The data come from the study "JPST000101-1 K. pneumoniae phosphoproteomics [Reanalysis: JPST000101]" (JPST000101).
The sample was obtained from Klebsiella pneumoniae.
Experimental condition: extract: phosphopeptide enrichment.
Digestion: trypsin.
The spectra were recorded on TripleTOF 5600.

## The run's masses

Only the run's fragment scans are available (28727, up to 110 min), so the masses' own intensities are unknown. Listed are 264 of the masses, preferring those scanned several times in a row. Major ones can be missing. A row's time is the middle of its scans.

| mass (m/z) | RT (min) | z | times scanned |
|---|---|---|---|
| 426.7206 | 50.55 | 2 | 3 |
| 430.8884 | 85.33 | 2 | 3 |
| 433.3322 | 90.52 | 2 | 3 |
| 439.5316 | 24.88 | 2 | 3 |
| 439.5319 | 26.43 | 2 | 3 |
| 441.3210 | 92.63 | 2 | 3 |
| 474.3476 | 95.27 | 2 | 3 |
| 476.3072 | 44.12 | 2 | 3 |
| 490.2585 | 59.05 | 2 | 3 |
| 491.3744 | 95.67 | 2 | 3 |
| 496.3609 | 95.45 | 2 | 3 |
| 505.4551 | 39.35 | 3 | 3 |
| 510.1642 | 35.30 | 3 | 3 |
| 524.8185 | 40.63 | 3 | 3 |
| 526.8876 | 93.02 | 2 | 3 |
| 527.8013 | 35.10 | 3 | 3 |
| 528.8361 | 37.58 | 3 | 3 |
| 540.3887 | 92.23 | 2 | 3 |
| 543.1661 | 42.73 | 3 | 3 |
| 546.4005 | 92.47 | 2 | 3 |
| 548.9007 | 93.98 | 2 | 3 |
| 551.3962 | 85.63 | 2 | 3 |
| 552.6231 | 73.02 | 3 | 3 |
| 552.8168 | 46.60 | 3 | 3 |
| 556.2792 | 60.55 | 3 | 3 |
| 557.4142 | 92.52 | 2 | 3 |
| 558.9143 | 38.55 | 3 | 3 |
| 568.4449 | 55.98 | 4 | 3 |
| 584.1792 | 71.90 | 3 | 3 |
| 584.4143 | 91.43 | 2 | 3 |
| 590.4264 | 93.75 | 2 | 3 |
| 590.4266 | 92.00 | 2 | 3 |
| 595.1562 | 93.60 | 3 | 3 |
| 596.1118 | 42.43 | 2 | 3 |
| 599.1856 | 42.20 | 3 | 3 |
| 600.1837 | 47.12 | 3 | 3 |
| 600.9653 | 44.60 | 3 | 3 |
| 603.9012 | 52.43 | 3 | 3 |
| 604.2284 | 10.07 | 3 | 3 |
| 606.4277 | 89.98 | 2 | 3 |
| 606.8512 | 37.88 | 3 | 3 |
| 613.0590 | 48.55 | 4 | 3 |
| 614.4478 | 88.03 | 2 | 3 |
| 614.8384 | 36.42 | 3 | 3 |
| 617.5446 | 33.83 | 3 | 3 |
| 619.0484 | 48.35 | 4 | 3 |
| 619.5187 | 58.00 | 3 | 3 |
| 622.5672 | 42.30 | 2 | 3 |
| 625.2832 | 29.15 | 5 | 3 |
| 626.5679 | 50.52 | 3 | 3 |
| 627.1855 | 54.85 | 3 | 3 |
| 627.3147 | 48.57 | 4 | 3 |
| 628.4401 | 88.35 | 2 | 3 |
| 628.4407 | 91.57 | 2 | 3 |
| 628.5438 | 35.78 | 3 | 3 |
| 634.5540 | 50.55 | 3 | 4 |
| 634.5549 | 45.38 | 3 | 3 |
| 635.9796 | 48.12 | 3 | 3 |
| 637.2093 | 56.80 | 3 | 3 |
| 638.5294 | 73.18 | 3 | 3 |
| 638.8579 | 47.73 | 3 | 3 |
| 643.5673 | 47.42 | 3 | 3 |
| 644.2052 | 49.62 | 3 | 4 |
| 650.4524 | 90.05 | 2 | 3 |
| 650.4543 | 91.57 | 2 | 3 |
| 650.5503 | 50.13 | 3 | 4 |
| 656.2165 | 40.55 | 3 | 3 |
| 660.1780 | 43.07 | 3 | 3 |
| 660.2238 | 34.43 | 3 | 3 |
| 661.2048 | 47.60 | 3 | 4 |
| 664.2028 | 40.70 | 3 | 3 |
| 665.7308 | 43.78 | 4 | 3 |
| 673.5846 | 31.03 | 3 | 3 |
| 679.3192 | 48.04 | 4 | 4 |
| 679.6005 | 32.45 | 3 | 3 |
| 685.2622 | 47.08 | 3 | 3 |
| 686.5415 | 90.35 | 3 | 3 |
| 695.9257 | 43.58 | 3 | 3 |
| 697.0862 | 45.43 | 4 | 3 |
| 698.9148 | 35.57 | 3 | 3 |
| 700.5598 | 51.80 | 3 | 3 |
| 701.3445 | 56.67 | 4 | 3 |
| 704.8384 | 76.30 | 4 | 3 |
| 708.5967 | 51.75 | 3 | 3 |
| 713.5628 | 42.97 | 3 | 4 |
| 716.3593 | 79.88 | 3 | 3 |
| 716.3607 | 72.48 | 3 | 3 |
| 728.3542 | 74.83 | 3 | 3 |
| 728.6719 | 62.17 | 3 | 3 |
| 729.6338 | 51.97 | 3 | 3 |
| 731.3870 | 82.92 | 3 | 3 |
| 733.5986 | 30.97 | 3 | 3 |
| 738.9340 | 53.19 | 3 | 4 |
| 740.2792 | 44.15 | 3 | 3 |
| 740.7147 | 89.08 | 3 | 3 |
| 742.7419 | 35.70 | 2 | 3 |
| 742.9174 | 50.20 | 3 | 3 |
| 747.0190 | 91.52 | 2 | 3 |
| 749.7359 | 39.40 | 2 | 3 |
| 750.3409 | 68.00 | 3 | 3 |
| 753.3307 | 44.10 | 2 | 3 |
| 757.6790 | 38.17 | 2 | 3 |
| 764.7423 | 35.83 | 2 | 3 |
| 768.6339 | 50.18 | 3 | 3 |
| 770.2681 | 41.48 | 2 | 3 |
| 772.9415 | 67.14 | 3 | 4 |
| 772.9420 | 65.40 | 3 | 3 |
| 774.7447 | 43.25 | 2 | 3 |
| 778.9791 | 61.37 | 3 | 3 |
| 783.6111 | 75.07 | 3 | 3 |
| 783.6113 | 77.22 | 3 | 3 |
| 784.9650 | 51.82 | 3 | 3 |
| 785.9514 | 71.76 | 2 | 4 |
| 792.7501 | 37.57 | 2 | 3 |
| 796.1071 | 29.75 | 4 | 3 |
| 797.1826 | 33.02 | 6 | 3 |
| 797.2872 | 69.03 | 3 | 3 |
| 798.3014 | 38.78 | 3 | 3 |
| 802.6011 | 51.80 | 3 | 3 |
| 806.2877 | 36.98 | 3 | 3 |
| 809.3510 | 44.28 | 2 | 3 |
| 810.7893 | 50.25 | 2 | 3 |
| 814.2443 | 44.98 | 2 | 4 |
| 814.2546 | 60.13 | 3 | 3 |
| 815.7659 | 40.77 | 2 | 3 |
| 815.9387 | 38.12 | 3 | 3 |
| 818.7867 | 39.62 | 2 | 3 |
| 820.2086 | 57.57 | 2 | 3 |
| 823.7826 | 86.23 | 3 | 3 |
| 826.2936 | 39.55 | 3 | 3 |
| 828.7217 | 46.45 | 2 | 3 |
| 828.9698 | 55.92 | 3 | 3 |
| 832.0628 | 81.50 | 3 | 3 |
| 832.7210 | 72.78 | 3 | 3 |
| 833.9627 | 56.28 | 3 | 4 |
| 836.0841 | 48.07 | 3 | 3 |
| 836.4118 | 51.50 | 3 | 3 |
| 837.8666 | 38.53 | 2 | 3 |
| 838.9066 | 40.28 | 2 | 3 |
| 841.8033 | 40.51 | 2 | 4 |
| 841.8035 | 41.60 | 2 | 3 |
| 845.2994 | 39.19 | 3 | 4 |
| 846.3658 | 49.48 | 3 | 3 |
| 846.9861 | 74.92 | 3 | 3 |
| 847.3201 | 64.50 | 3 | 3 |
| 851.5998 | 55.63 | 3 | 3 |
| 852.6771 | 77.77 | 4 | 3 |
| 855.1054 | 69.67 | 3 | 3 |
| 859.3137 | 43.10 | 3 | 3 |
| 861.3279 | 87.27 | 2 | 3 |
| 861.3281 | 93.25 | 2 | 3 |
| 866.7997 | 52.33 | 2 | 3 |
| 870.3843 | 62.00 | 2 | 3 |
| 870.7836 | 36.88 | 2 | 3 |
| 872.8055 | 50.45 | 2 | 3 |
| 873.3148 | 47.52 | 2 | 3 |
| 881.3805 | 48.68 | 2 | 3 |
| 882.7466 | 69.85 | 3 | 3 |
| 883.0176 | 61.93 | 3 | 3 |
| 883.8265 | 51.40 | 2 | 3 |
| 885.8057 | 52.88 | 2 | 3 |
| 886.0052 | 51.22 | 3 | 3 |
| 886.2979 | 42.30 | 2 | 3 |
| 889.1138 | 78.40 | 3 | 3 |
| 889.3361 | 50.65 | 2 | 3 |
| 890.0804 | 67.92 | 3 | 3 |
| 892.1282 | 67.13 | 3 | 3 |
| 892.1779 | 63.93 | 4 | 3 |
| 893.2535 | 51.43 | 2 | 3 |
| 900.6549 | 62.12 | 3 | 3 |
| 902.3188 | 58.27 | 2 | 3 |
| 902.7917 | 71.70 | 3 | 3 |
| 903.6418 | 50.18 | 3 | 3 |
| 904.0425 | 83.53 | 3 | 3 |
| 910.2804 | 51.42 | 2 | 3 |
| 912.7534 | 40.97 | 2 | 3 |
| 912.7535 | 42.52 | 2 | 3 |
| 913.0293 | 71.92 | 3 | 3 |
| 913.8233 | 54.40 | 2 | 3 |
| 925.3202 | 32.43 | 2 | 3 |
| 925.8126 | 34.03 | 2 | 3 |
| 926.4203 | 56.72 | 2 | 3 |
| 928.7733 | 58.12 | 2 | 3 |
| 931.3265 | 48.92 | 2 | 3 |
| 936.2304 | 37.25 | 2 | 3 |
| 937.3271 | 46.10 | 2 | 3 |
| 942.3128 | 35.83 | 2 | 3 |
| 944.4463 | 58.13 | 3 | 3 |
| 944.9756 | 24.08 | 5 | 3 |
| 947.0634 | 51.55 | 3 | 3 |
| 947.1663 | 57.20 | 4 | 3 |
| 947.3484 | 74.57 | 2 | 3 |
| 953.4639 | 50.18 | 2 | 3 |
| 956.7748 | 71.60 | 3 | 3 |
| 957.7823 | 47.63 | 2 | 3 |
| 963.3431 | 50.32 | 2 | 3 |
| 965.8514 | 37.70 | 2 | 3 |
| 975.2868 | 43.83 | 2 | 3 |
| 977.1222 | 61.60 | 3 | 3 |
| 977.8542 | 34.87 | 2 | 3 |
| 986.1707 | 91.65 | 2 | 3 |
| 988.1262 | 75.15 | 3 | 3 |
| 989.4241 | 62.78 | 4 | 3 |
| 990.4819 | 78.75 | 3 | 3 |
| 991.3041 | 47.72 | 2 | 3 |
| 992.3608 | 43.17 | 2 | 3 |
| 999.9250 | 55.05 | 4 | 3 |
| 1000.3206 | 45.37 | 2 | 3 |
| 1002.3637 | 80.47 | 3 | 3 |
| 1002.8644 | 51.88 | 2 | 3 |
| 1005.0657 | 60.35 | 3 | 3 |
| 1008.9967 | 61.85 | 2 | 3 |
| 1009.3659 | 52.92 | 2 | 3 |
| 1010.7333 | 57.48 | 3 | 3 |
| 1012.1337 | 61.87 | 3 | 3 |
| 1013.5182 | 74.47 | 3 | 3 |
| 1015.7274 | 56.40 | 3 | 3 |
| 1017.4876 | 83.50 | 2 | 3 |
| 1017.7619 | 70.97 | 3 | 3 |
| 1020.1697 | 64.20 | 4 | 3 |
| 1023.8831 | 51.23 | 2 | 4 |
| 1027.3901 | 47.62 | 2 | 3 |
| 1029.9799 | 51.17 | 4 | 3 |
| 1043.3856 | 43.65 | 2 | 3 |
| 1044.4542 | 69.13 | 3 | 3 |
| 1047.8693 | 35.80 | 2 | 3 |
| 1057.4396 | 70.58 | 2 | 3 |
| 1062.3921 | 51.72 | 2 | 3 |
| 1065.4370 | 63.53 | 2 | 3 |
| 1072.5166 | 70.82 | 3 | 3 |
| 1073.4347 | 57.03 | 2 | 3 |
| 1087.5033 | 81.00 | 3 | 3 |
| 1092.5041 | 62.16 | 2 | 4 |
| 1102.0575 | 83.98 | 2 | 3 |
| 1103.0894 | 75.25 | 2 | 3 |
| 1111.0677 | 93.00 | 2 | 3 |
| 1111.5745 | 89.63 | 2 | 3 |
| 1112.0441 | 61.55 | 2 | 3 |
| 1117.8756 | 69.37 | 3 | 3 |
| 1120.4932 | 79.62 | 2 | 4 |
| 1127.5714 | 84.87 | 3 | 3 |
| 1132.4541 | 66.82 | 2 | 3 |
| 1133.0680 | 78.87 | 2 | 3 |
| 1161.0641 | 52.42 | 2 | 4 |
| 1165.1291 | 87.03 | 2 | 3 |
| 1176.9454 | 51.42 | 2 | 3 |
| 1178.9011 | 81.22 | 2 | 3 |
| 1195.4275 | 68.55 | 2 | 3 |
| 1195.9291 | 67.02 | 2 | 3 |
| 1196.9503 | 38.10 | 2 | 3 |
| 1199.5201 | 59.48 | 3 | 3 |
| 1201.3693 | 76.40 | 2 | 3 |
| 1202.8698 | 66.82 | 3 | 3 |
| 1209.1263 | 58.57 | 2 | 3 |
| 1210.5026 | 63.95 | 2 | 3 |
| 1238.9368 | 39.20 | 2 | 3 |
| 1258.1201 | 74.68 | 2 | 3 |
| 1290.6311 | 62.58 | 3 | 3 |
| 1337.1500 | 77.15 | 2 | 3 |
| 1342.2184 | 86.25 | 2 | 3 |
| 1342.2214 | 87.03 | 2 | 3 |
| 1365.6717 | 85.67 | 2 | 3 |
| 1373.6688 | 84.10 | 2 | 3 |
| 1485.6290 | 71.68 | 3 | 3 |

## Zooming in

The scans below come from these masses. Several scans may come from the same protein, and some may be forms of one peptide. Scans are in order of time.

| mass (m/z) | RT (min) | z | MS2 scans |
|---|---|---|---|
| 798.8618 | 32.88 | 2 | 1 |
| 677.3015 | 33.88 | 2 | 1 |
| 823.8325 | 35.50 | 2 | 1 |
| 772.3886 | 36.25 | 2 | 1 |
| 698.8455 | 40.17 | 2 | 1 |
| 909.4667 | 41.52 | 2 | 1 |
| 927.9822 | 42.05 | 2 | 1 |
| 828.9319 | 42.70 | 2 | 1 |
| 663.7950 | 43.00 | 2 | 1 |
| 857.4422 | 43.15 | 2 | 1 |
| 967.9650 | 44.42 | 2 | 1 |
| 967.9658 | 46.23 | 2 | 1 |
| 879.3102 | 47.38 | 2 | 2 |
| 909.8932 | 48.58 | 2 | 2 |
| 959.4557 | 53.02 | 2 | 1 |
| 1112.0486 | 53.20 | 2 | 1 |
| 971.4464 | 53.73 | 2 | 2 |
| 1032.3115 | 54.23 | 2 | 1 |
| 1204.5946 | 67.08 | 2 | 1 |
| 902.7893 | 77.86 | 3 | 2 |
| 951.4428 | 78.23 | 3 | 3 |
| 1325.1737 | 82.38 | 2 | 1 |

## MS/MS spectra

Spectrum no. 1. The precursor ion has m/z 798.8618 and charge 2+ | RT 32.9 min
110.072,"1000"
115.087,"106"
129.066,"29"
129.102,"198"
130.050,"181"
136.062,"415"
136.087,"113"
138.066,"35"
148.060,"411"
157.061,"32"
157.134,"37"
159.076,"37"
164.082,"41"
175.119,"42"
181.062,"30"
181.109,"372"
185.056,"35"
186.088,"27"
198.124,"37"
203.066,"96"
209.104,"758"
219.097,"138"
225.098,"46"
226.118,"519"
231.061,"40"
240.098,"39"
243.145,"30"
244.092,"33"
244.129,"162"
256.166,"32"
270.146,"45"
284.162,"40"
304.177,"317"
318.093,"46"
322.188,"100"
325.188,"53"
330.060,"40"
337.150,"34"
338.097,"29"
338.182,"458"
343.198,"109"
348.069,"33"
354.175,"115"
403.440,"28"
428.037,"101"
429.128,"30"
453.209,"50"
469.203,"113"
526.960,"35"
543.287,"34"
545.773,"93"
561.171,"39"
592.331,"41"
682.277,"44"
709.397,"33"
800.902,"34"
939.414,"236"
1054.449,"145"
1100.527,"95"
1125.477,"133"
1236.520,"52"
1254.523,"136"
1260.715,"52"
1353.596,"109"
Fragment ions:
175.119,y1+
338.182,y2+
453.209,y3+
682.277,y5+
939.414,y8+
1054.449,y9+
1125.477,y10+
1254.523,y11+
1353.596,y12+
244.129,b2+
343.198,b3+
1236.520,y11-H2O+
226.118,b2-H2O+
325.188,b3-H2O+
244.092,internal ADG
Suggested sequence: DKVEADGSINDDYR, 99%

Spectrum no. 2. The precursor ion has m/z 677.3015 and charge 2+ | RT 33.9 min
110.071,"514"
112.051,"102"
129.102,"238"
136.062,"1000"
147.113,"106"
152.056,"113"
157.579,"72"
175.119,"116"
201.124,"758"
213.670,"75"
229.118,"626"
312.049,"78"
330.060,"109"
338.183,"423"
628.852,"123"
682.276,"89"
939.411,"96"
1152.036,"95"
Compared with scan 1, this peptide measures about 243.12 Da lighter. The peaks in common include that scan's y1+, y2+, y5+ and y8+.
Fragment ions:
175.119,y1+
338.183,y2+
682.276,y5+
939.411,y8+
229.118,b2+
201.124,a2+
Suggested sequence: VEADGSINDDYR, 90%

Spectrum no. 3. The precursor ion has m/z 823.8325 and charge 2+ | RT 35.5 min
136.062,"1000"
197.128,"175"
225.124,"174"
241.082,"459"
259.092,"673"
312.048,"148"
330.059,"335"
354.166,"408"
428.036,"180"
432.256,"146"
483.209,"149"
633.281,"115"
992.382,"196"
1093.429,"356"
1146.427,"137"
Fragment ions:
432.256,y3+
992.382,y7+
1093.429,y8+
225.124,b2+
354.166,b3+
483.209,b4+
197.128,a2+
Suggested sequence: [-17.0265]-QIEEATSDY[+79.9663]DREK, 90% / [-17.0265]-QIEEATS[+79.9663]DYDREK, 5%
The site of the modification is ambiguous.

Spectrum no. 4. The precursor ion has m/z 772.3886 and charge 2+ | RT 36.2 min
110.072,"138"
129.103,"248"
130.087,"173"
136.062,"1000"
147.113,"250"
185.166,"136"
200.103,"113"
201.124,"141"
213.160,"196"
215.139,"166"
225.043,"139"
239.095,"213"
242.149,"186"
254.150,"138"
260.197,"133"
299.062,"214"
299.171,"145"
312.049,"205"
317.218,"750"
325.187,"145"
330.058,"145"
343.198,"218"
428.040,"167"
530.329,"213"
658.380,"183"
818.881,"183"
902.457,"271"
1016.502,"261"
Fragment ions:
147.113,y1+
260.197,y2+
317.218,y3+
530.329,y5+
658.380,y6+
902.457,y8+
1016.502,y9+
242.149,b3+
343.198,b4+
129.103,y1-H2O+
130.087,y1-NH3+
325.187,b4-H2O+
215.139,internal LT
Suggested sequence: AGLTGQNEDQNVGIK, 99%

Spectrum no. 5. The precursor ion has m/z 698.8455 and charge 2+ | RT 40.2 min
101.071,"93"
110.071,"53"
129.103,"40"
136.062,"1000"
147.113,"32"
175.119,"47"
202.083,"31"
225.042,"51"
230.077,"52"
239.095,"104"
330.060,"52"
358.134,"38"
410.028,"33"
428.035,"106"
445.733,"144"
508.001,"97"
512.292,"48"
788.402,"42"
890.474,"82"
Fragment ions:
175.119,y1+
512.292,y4+
230.077,b2+
358.134,b3+
202.083,a2+
101.071,imm. Q
110.071,imm. H
Suggested sequence: DNQLIDADHISR, 90%

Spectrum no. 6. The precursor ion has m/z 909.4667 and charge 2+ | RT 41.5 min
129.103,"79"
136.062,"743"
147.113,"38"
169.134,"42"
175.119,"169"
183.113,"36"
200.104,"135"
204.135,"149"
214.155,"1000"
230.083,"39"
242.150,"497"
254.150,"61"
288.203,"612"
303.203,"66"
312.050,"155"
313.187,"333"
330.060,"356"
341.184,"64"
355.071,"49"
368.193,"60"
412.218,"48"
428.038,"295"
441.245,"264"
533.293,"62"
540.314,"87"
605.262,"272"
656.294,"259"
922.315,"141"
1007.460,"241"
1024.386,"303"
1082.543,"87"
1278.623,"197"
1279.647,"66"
Fragment ions:
147.113,y1+
204.135,y2+
303.203,y3+
533.293,y5+
1007.460,y10+
1278.623,y13+
242.150,b2+
313.187,b3+
441.245,b4+
540.314,b5+
129.103,y1-H2O+
214.155,a2+
200.104,internal AQ
Suggested sequence: [+57.0215]-AIAQVGTISANSDETVGK, 70%

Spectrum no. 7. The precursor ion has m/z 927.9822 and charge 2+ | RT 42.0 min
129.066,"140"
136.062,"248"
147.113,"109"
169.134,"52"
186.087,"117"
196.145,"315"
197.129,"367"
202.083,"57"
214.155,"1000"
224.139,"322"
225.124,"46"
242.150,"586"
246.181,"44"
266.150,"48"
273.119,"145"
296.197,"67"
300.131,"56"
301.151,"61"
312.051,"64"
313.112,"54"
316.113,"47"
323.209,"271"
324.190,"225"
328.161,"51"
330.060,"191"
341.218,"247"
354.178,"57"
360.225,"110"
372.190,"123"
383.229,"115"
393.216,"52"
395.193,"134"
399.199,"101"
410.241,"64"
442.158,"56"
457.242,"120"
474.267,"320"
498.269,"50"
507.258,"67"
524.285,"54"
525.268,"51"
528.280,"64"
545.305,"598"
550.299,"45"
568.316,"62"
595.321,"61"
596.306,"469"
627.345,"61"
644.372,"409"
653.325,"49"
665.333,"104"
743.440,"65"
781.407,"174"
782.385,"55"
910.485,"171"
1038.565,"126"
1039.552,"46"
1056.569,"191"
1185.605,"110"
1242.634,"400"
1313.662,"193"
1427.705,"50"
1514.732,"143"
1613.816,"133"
Fragment ions:
147.113,y1+
246.181,y2+
360.225,y3+
474.267,y4+
545.305,y5+
644.372,y6+
743.440,y7+
1056.569,y10+
1185.605,y11+
1242.634,y12+
1313.662,y13+
1427.705,y14+
1514.732,y15+
1613.816,y16+
242.150,b2+
341.218,b3+
457.242,y4-NH3+
528.280,y5-NH3+
627.345,y6-NH3+
1038.565,y10-H2O+
1039.552,y10-NH3+
224.139,b2-H2O+
225.124,b2-NH3+
323.209,b3-H2O+
324.190,b3-NH3+
410.241,b4-H2O+
524.285,b5-H2O+
525.268,b5-NH3+
595.321,b6-H2O+
596.306,b6-NH3+
653.325,b7-NH3+
214.155,a2+
129.066,internal AG
186.087,internal NA
202.083,internal SN
273.119,internal SNA
300.131,internal ANN
301.151,internal VSN
316.113,internal GEE
328.161,internal NNV
372.190,internal VSNA
383.229,internal PSVV
399.199,internal VANN
Suggested sequence: QIVSNAGEEPSVVANNVK, 99%

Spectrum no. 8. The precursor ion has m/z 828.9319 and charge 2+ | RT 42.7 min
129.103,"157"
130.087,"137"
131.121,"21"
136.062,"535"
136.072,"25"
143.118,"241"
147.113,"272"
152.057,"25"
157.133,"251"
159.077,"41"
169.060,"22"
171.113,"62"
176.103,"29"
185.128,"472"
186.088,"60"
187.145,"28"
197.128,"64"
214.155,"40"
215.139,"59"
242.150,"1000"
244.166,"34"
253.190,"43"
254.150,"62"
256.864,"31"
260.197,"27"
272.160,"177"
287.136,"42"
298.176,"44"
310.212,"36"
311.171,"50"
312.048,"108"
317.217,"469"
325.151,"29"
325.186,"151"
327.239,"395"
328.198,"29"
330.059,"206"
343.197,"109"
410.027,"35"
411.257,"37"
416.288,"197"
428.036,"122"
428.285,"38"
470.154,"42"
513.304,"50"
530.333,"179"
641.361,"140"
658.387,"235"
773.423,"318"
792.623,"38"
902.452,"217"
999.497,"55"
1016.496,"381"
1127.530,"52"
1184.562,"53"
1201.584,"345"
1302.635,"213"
Compared with scan 4, this peptide measures about 113.09 Da heavier. The peaks in common include scan 4's y1+, y2+, y3+, y5+, y6+, y8+ and y9+.
Fragment ions:
147.113,y1+
260.197,y2+
317.217,y3+
416.288,y4+
530.333,y5+
658.387,y6+
773.423,y7+
902.452,y8+
1016.496,y9+
1201.584,y11+
1302.635,y12+
185.128,b2+
242.150,b3+
513.304,b6+
641.361,b7+
1127.530,b11+
129.103,y1-H2O+
130.087,y1-NH3+
1184.562,y11-NH3+
157.133,a2+
214.155,a3+
143.118,internal GL-CO
159.077,internal TG
171.113,internal GL
186.088,internal GQ
187.145,internal LT-CO
197.128,internal LT-H2O
215.139,internal LT
254.150,internal GLT-H2O
272.160,internal GLT
287.136,internal TGQ
343.197,internal AGLT
Suggested sequence: LAGLTGQNEDQNVGIK, 99%

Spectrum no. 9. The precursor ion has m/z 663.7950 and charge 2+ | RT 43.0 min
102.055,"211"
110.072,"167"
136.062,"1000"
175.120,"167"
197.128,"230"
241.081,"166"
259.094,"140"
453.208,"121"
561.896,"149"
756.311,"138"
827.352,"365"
Fragment ions:
175.120,y1+
453.208,y3+
756.311,y6+
827.352,y7+
102.055,imm. E
Suggested sequence: QIEEATSDYDR, 90%

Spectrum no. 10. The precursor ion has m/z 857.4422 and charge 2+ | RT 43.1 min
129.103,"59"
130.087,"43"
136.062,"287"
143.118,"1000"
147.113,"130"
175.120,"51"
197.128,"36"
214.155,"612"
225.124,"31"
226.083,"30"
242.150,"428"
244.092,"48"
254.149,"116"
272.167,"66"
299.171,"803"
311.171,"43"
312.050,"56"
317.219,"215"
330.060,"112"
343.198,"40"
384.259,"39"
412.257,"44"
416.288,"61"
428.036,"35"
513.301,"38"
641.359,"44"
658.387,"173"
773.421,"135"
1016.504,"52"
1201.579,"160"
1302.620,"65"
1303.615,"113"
Compared with scan 8, this peptide measures about 57.02 Da heavier. The peaks in common include that scan's y1+, y3+, y4+, y6+, y7+, y9+, y11+ and y12+. Shifted by that mass: scan 8's b2+ to 242.150, b3+ to 299.171.
Fragment ions:
147.113,y1+
317.219,y3+
416.288,y4+
658.387,y6+
773.421,y7+
1016.504,y9+
1201.579,y11+
1302.620,y12+
242.150,b2+
299.171,b3+
412.257,b4+
513.301,b5+
129.103,y1-H2O+
130.087,y1-NH3+
641.359,y6-NH3+
143.118,a1+
214.155,a2+
384.259,a4+
226.083,internal NE-H2O
244.092,internal NE
343.198,internal AGLT
Suggested sequence: [+57.0215]-LAGLTGQNEDQNVGIK, 70%

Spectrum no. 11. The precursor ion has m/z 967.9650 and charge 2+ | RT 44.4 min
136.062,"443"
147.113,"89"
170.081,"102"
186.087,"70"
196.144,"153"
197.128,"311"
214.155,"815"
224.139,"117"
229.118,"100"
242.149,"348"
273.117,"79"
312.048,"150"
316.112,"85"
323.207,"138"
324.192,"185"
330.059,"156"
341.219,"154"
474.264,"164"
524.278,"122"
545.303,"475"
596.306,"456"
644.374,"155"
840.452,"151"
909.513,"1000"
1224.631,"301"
Compared with scan 7, the neutral mass is about 79.97 Da heavier. Recurring here: scan 7's b2+, b3+, y1+, y4+, y5+ and y6+.
Fragment ions:
147.113,y1+
474.264,y4+
545.303,y5+
644.374,y6+
242.149,b2+
341.219,b3+
909.513,y9-H3PO4+
1224.631,y12-H3PO4+
224.139,b2-H2O+
323.207,b3-H2O+
324.192,b3-NH3+
524.278,b5-H2O+
596.306,b6-NH3+
214.155,a2+
186.087,internal NA
273.117,internal SNA
316.112,internal GEE
Suggested sequence: QIVSNAGEEPS[+79.9663]VVANNVK, 90%

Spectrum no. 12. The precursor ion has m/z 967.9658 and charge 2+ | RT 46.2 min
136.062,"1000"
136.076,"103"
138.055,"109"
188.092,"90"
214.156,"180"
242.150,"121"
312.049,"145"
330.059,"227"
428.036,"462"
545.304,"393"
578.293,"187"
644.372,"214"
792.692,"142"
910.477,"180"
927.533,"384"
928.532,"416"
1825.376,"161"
Same precursor as scan 11, but 2 min later. A modification may sit on another residue here, which would move the fragments between the two sites. Recurring here: that scan's b2+, y5+ and y6+.
Fragment ions:
545.304,y5+
644.372,y6+
927.533,y9+
242.150,b2+
214.156,a2+
928.532,y9+ iso1
Suggested sequence: QIVS[+79.9663]NAGEEPSVVANNVK, 60%

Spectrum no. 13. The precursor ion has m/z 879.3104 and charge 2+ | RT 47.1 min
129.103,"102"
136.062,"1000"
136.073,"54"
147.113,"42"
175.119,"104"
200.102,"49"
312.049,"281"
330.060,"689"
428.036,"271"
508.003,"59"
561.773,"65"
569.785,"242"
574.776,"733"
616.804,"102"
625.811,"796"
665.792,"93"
Fragment ions: none made
Suggested sequence: not identified

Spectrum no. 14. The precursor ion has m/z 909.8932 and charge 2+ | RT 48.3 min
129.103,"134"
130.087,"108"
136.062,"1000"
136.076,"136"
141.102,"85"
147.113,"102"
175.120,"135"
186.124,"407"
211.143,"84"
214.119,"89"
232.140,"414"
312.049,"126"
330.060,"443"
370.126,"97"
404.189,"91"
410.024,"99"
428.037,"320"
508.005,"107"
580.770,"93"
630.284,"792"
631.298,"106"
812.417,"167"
Fragment ions: none made
Suggested sequence: no peptide assigned

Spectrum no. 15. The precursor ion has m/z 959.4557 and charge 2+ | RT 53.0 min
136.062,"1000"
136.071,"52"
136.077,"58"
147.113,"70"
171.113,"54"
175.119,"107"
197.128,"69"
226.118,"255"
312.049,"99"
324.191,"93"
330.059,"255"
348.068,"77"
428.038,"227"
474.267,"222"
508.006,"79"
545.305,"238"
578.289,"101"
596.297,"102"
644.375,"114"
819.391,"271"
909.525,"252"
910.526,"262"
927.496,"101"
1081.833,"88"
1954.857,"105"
Against scan 11, the neutral mass is about 17.02 Da lighter. Recurring here: that scan's y1+, y4+, y5+ and y6+.
Fragment ions:
147.113,y1+
474.267,y4+
545.305,y5+
644.375,y6+
324.191,b3+
596.297,b6+
909.525,y9-H3PO4+
578.289,b6-H2O+
197.128,a2+
910.526,y9-H3PO4+ iso1
Suggested sequence: [-17.0265]-QIVSNAGEEPS[+79.9663]VVANNVK, 85%

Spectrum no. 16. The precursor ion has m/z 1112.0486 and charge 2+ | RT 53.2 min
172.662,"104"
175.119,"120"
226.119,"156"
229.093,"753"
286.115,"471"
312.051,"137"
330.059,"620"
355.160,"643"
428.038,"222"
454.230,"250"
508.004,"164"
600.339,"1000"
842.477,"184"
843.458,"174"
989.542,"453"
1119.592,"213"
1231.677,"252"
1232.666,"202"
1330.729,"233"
Fragment ions: none made
Suggested sequence: no peptide assigned
Part of the spectrum fits: NNGFDGTDAVLEFNKPEQVK (2+), giving b2+ 229.093, b3+ 286.115, y5+ 600.339, y7+ 842.477, y8+ 989.542, y11+ 1330.729

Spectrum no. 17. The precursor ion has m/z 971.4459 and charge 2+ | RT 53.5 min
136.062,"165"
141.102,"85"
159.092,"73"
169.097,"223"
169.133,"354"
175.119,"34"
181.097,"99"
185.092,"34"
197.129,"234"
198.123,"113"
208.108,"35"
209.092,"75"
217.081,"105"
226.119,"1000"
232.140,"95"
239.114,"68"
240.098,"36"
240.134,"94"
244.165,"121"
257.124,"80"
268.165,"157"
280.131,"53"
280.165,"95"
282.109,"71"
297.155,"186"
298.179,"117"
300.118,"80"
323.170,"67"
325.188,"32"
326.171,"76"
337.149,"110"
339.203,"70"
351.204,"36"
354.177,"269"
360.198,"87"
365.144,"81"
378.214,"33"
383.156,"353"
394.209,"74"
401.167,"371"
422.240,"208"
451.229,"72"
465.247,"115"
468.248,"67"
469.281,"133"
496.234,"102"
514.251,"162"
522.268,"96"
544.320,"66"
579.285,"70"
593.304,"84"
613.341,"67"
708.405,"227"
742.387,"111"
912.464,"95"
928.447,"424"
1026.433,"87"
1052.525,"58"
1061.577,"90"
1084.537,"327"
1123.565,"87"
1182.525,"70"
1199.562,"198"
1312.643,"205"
Fragment ions:
175.119,y1+
232.140,y2+
360.198,y3+
544.320,y5+
1026.433,y9+
1182.525,y11+
217.081,b2+
613.341,y6-H3PO4+
742.387,y7-H3PO4+
928.447,y9-H3PO4+
1084.537,y11-H3PO4+
1199.562,y12-H3PO4+
1312.643,y13-H3PO4+
300.118,b3-H2O+
401.167,b4-H2O+
514.251,b5-H2O+
Suggested sequence: DTTTIIDGVGEES[+79.9663]AIQGR, 99%

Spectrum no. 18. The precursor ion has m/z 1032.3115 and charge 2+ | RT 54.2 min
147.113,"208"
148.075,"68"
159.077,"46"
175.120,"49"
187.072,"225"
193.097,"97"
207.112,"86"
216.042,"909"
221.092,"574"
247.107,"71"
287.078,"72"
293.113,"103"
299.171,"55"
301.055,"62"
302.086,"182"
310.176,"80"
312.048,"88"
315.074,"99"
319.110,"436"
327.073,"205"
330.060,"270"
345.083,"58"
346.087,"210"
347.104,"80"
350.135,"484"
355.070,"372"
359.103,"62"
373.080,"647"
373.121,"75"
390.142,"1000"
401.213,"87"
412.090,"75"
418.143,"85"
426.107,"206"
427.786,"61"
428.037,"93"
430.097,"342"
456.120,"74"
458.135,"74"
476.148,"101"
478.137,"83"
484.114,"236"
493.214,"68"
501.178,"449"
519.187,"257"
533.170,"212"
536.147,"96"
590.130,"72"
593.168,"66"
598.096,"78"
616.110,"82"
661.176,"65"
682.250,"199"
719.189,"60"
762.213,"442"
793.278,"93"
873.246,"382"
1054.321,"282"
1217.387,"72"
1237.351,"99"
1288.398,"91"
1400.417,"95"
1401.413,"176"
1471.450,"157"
Fragment ions: none made
Suggested sequence: unassigned

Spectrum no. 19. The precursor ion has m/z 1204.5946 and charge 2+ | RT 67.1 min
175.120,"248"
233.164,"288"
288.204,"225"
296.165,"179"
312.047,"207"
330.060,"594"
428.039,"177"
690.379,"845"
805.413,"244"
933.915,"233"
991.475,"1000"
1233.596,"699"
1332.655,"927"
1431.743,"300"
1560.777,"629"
Fragment ions:
175.120,y1+
288.204,y2+
690.379,y6+
805.413,y7+
991.475,y9+
1233.596,y11+
1332.655,y12+
1431.743,y13+
1560.777,y14+
233.164,a2+
Suggested sequence: FISTDGNLEVVLEGEDVSSEIR, 90%

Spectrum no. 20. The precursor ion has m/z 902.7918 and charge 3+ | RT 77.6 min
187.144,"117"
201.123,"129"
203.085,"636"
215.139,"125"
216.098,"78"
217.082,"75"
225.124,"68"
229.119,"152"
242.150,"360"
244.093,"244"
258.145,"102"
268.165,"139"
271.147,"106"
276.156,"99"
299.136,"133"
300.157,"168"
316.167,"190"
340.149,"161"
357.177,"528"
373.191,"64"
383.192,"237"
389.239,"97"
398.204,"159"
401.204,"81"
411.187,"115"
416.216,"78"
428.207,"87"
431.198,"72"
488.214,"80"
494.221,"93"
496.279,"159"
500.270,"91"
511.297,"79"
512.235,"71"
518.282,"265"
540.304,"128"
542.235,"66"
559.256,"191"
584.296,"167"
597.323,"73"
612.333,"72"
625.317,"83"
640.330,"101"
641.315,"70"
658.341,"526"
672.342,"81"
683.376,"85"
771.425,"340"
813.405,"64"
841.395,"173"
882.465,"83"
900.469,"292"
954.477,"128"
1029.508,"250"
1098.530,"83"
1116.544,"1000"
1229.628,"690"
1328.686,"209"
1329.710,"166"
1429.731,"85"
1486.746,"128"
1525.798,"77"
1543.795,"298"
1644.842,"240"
Fragment ions: none made
Suggested sequence: no peptide assigned

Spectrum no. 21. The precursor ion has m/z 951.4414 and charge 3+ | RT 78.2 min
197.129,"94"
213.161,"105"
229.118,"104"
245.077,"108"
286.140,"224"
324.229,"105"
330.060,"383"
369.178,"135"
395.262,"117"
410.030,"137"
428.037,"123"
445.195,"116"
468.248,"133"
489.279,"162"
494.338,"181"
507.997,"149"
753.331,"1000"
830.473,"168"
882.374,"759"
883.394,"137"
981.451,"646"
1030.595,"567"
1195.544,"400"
Fragment ions:
753.331,y6+
882.374,y7+
981.451,y8+
1195.544,y10+
286.140,b3+
213.161,internal VI
229.118,internal VE
245.077,internal ED
445.195,internal TVED
Suggested sequence: EGVITVEDGTGLEDELDVVEGMQFDR, 60%
Apparently also in the isolation window: LPLIAVPTTAGTGSETTNVTVIIDAVSGR (3+), giving b3+ 324.229, y5+ 489.279, y8+ 830.473, y10+ 1030.595

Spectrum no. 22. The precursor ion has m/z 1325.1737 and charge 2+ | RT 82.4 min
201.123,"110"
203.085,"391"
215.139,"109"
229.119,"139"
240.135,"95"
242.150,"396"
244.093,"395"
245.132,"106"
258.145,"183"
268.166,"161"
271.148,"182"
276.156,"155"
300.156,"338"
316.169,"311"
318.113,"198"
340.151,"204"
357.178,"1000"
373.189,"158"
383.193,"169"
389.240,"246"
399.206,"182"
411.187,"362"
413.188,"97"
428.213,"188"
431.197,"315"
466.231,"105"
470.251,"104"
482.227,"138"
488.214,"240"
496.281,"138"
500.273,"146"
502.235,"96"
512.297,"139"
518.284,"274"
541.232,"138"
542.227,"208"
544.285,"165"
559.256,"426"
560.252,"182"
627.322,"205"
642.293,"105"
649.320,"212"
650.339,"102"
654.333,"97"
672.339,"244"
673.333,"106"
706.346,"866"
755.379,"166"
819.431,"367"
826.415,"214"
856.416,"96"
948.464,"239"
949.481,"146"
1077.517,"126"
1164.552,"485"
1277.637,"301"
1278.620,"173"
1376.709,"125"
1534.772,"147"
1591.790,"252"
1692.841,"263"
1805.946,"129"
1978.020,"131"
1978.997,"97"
Fragment ions:
276.156,y2+
389.240,y3+
518.284,y4+
649.320,y5+
706.346,y6+
819.431,y7+
948.464,y8+
1077.517,y9+
1164.552,y10+
1277.637,y11+
1376.709,y12+
1534.772,y14+
1591.790,y15+
1692.841,y16+
1805.946,y17+
1978.020,y19+
203.085,b2+
316.169,b3+
559.256,b5+
672.339,b6+
258.145,y2-H2O+
500.273,y4-H2O+
542.227,b5-NH3+
654.333,b6-H2O+
826.415,b8-H2O+
201.123,internal TV
215.139,internal TL
229.119,internal DI
242.150,internal LQ
244.093,internal QD
245.132,internal ML
300.156,internal DIA
318.113,internal GME
357.178,internal LQD
373.189,internal MLQ
428.213,internal QDIA
431.197,internal EIGM
Suggested sequence: AMLQDIATLTGGTVISEEIGMELEK, 95%

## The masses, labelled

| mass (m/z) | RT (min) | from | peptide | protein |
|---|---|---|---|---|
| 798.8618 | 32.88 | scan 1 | DKVEADGSINDDYR | 6-phospho-beta-glucosidase (A0A9J6YA90) |
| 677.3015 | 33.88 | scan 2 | VEADGSINDDYR | 6-phospho-beta-glucosidase (A0A9J6YA90) |
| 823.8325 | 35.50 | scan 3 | [-17.0265]-QIEEATSDY[+79.9663]DREK (site uncertain) | groEL |
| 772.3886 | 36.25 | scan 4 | AGLTGQNEDQNVGIK | groEL |
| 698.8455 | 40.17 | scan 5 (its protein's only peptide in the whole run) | DNQLIDADHISR | Helix-turn-helix domain-containing protein (A0A0J4RR74) (rests on one peptide) |
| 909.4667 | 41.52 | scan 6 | [+57.0215]-AIAQVGTISANSDETVGK (uncertain) | groEL, if the peptide is right |
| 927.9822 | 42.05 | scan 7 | QIVSNAGEEPSVVANNVK | groEL |
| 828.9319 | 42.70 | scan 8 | LAGLTGQNEDQNVGIK | groEL |
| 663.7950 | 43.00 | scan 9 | QIEEATSDYDR | groEL |
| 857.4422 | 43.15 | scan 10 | [+57.0215]-LAGLTGQNEDQNVGIK (uncertain) | groEL, if the peptide is right |
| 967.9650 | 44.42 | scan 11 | QIVSNAGEEPS[+79.9663]VVANNVK | groEL |
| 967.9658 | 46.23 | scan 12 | QIVS[+79.9663]NAGEEPSVVANNVK (uncertain) | groEL, if the peptide is right |
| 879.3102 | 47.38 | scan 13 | unknown | - |
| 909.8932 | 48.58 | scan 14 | unknown | - |
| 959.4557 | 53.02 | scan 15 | [-17.0265]-QIVSNAGEEPS[+79.9663]VVANNVK | groEL |
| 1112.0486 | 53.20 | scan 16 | unknown | - |
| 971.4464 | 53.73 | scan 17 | DTTTIIDGVGEES[+79.9663]AIQGR | groEL |
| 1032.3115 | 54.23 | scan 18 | unknown | - |
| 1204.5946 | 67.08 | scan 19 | FISTDGNLEVVLEGEDVSSEIR | cmk |
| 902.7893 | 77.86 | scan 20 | unknown | - |
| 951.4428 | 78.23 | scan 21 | EGVITVEDGTGLEDELDVVEGMQFDR (uncertain) | groEL, if the peptide is right |
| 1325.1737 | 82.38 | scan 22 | AMLQDIATLTGGTVISEEIGMELEK | groEL |

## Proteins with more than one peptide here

- Scans 1 and 2: 2 peptides of 6-phospho-beta-glucosidase (LS45_08145, A0A9J6YA90). These scans cover residues 382-395 of its 477 residues.
- Scans 3, 4, 7, 8, 9, 11, 15, 17 and 22: 7 peptides of Chaperonin GroEL (groEL, O66026). These scans cover residues 286-310, 327-344, 351-363, 425-440 and 452-469 of its 547 residues. Scans 6, 10, 12 and 21 may belong here too.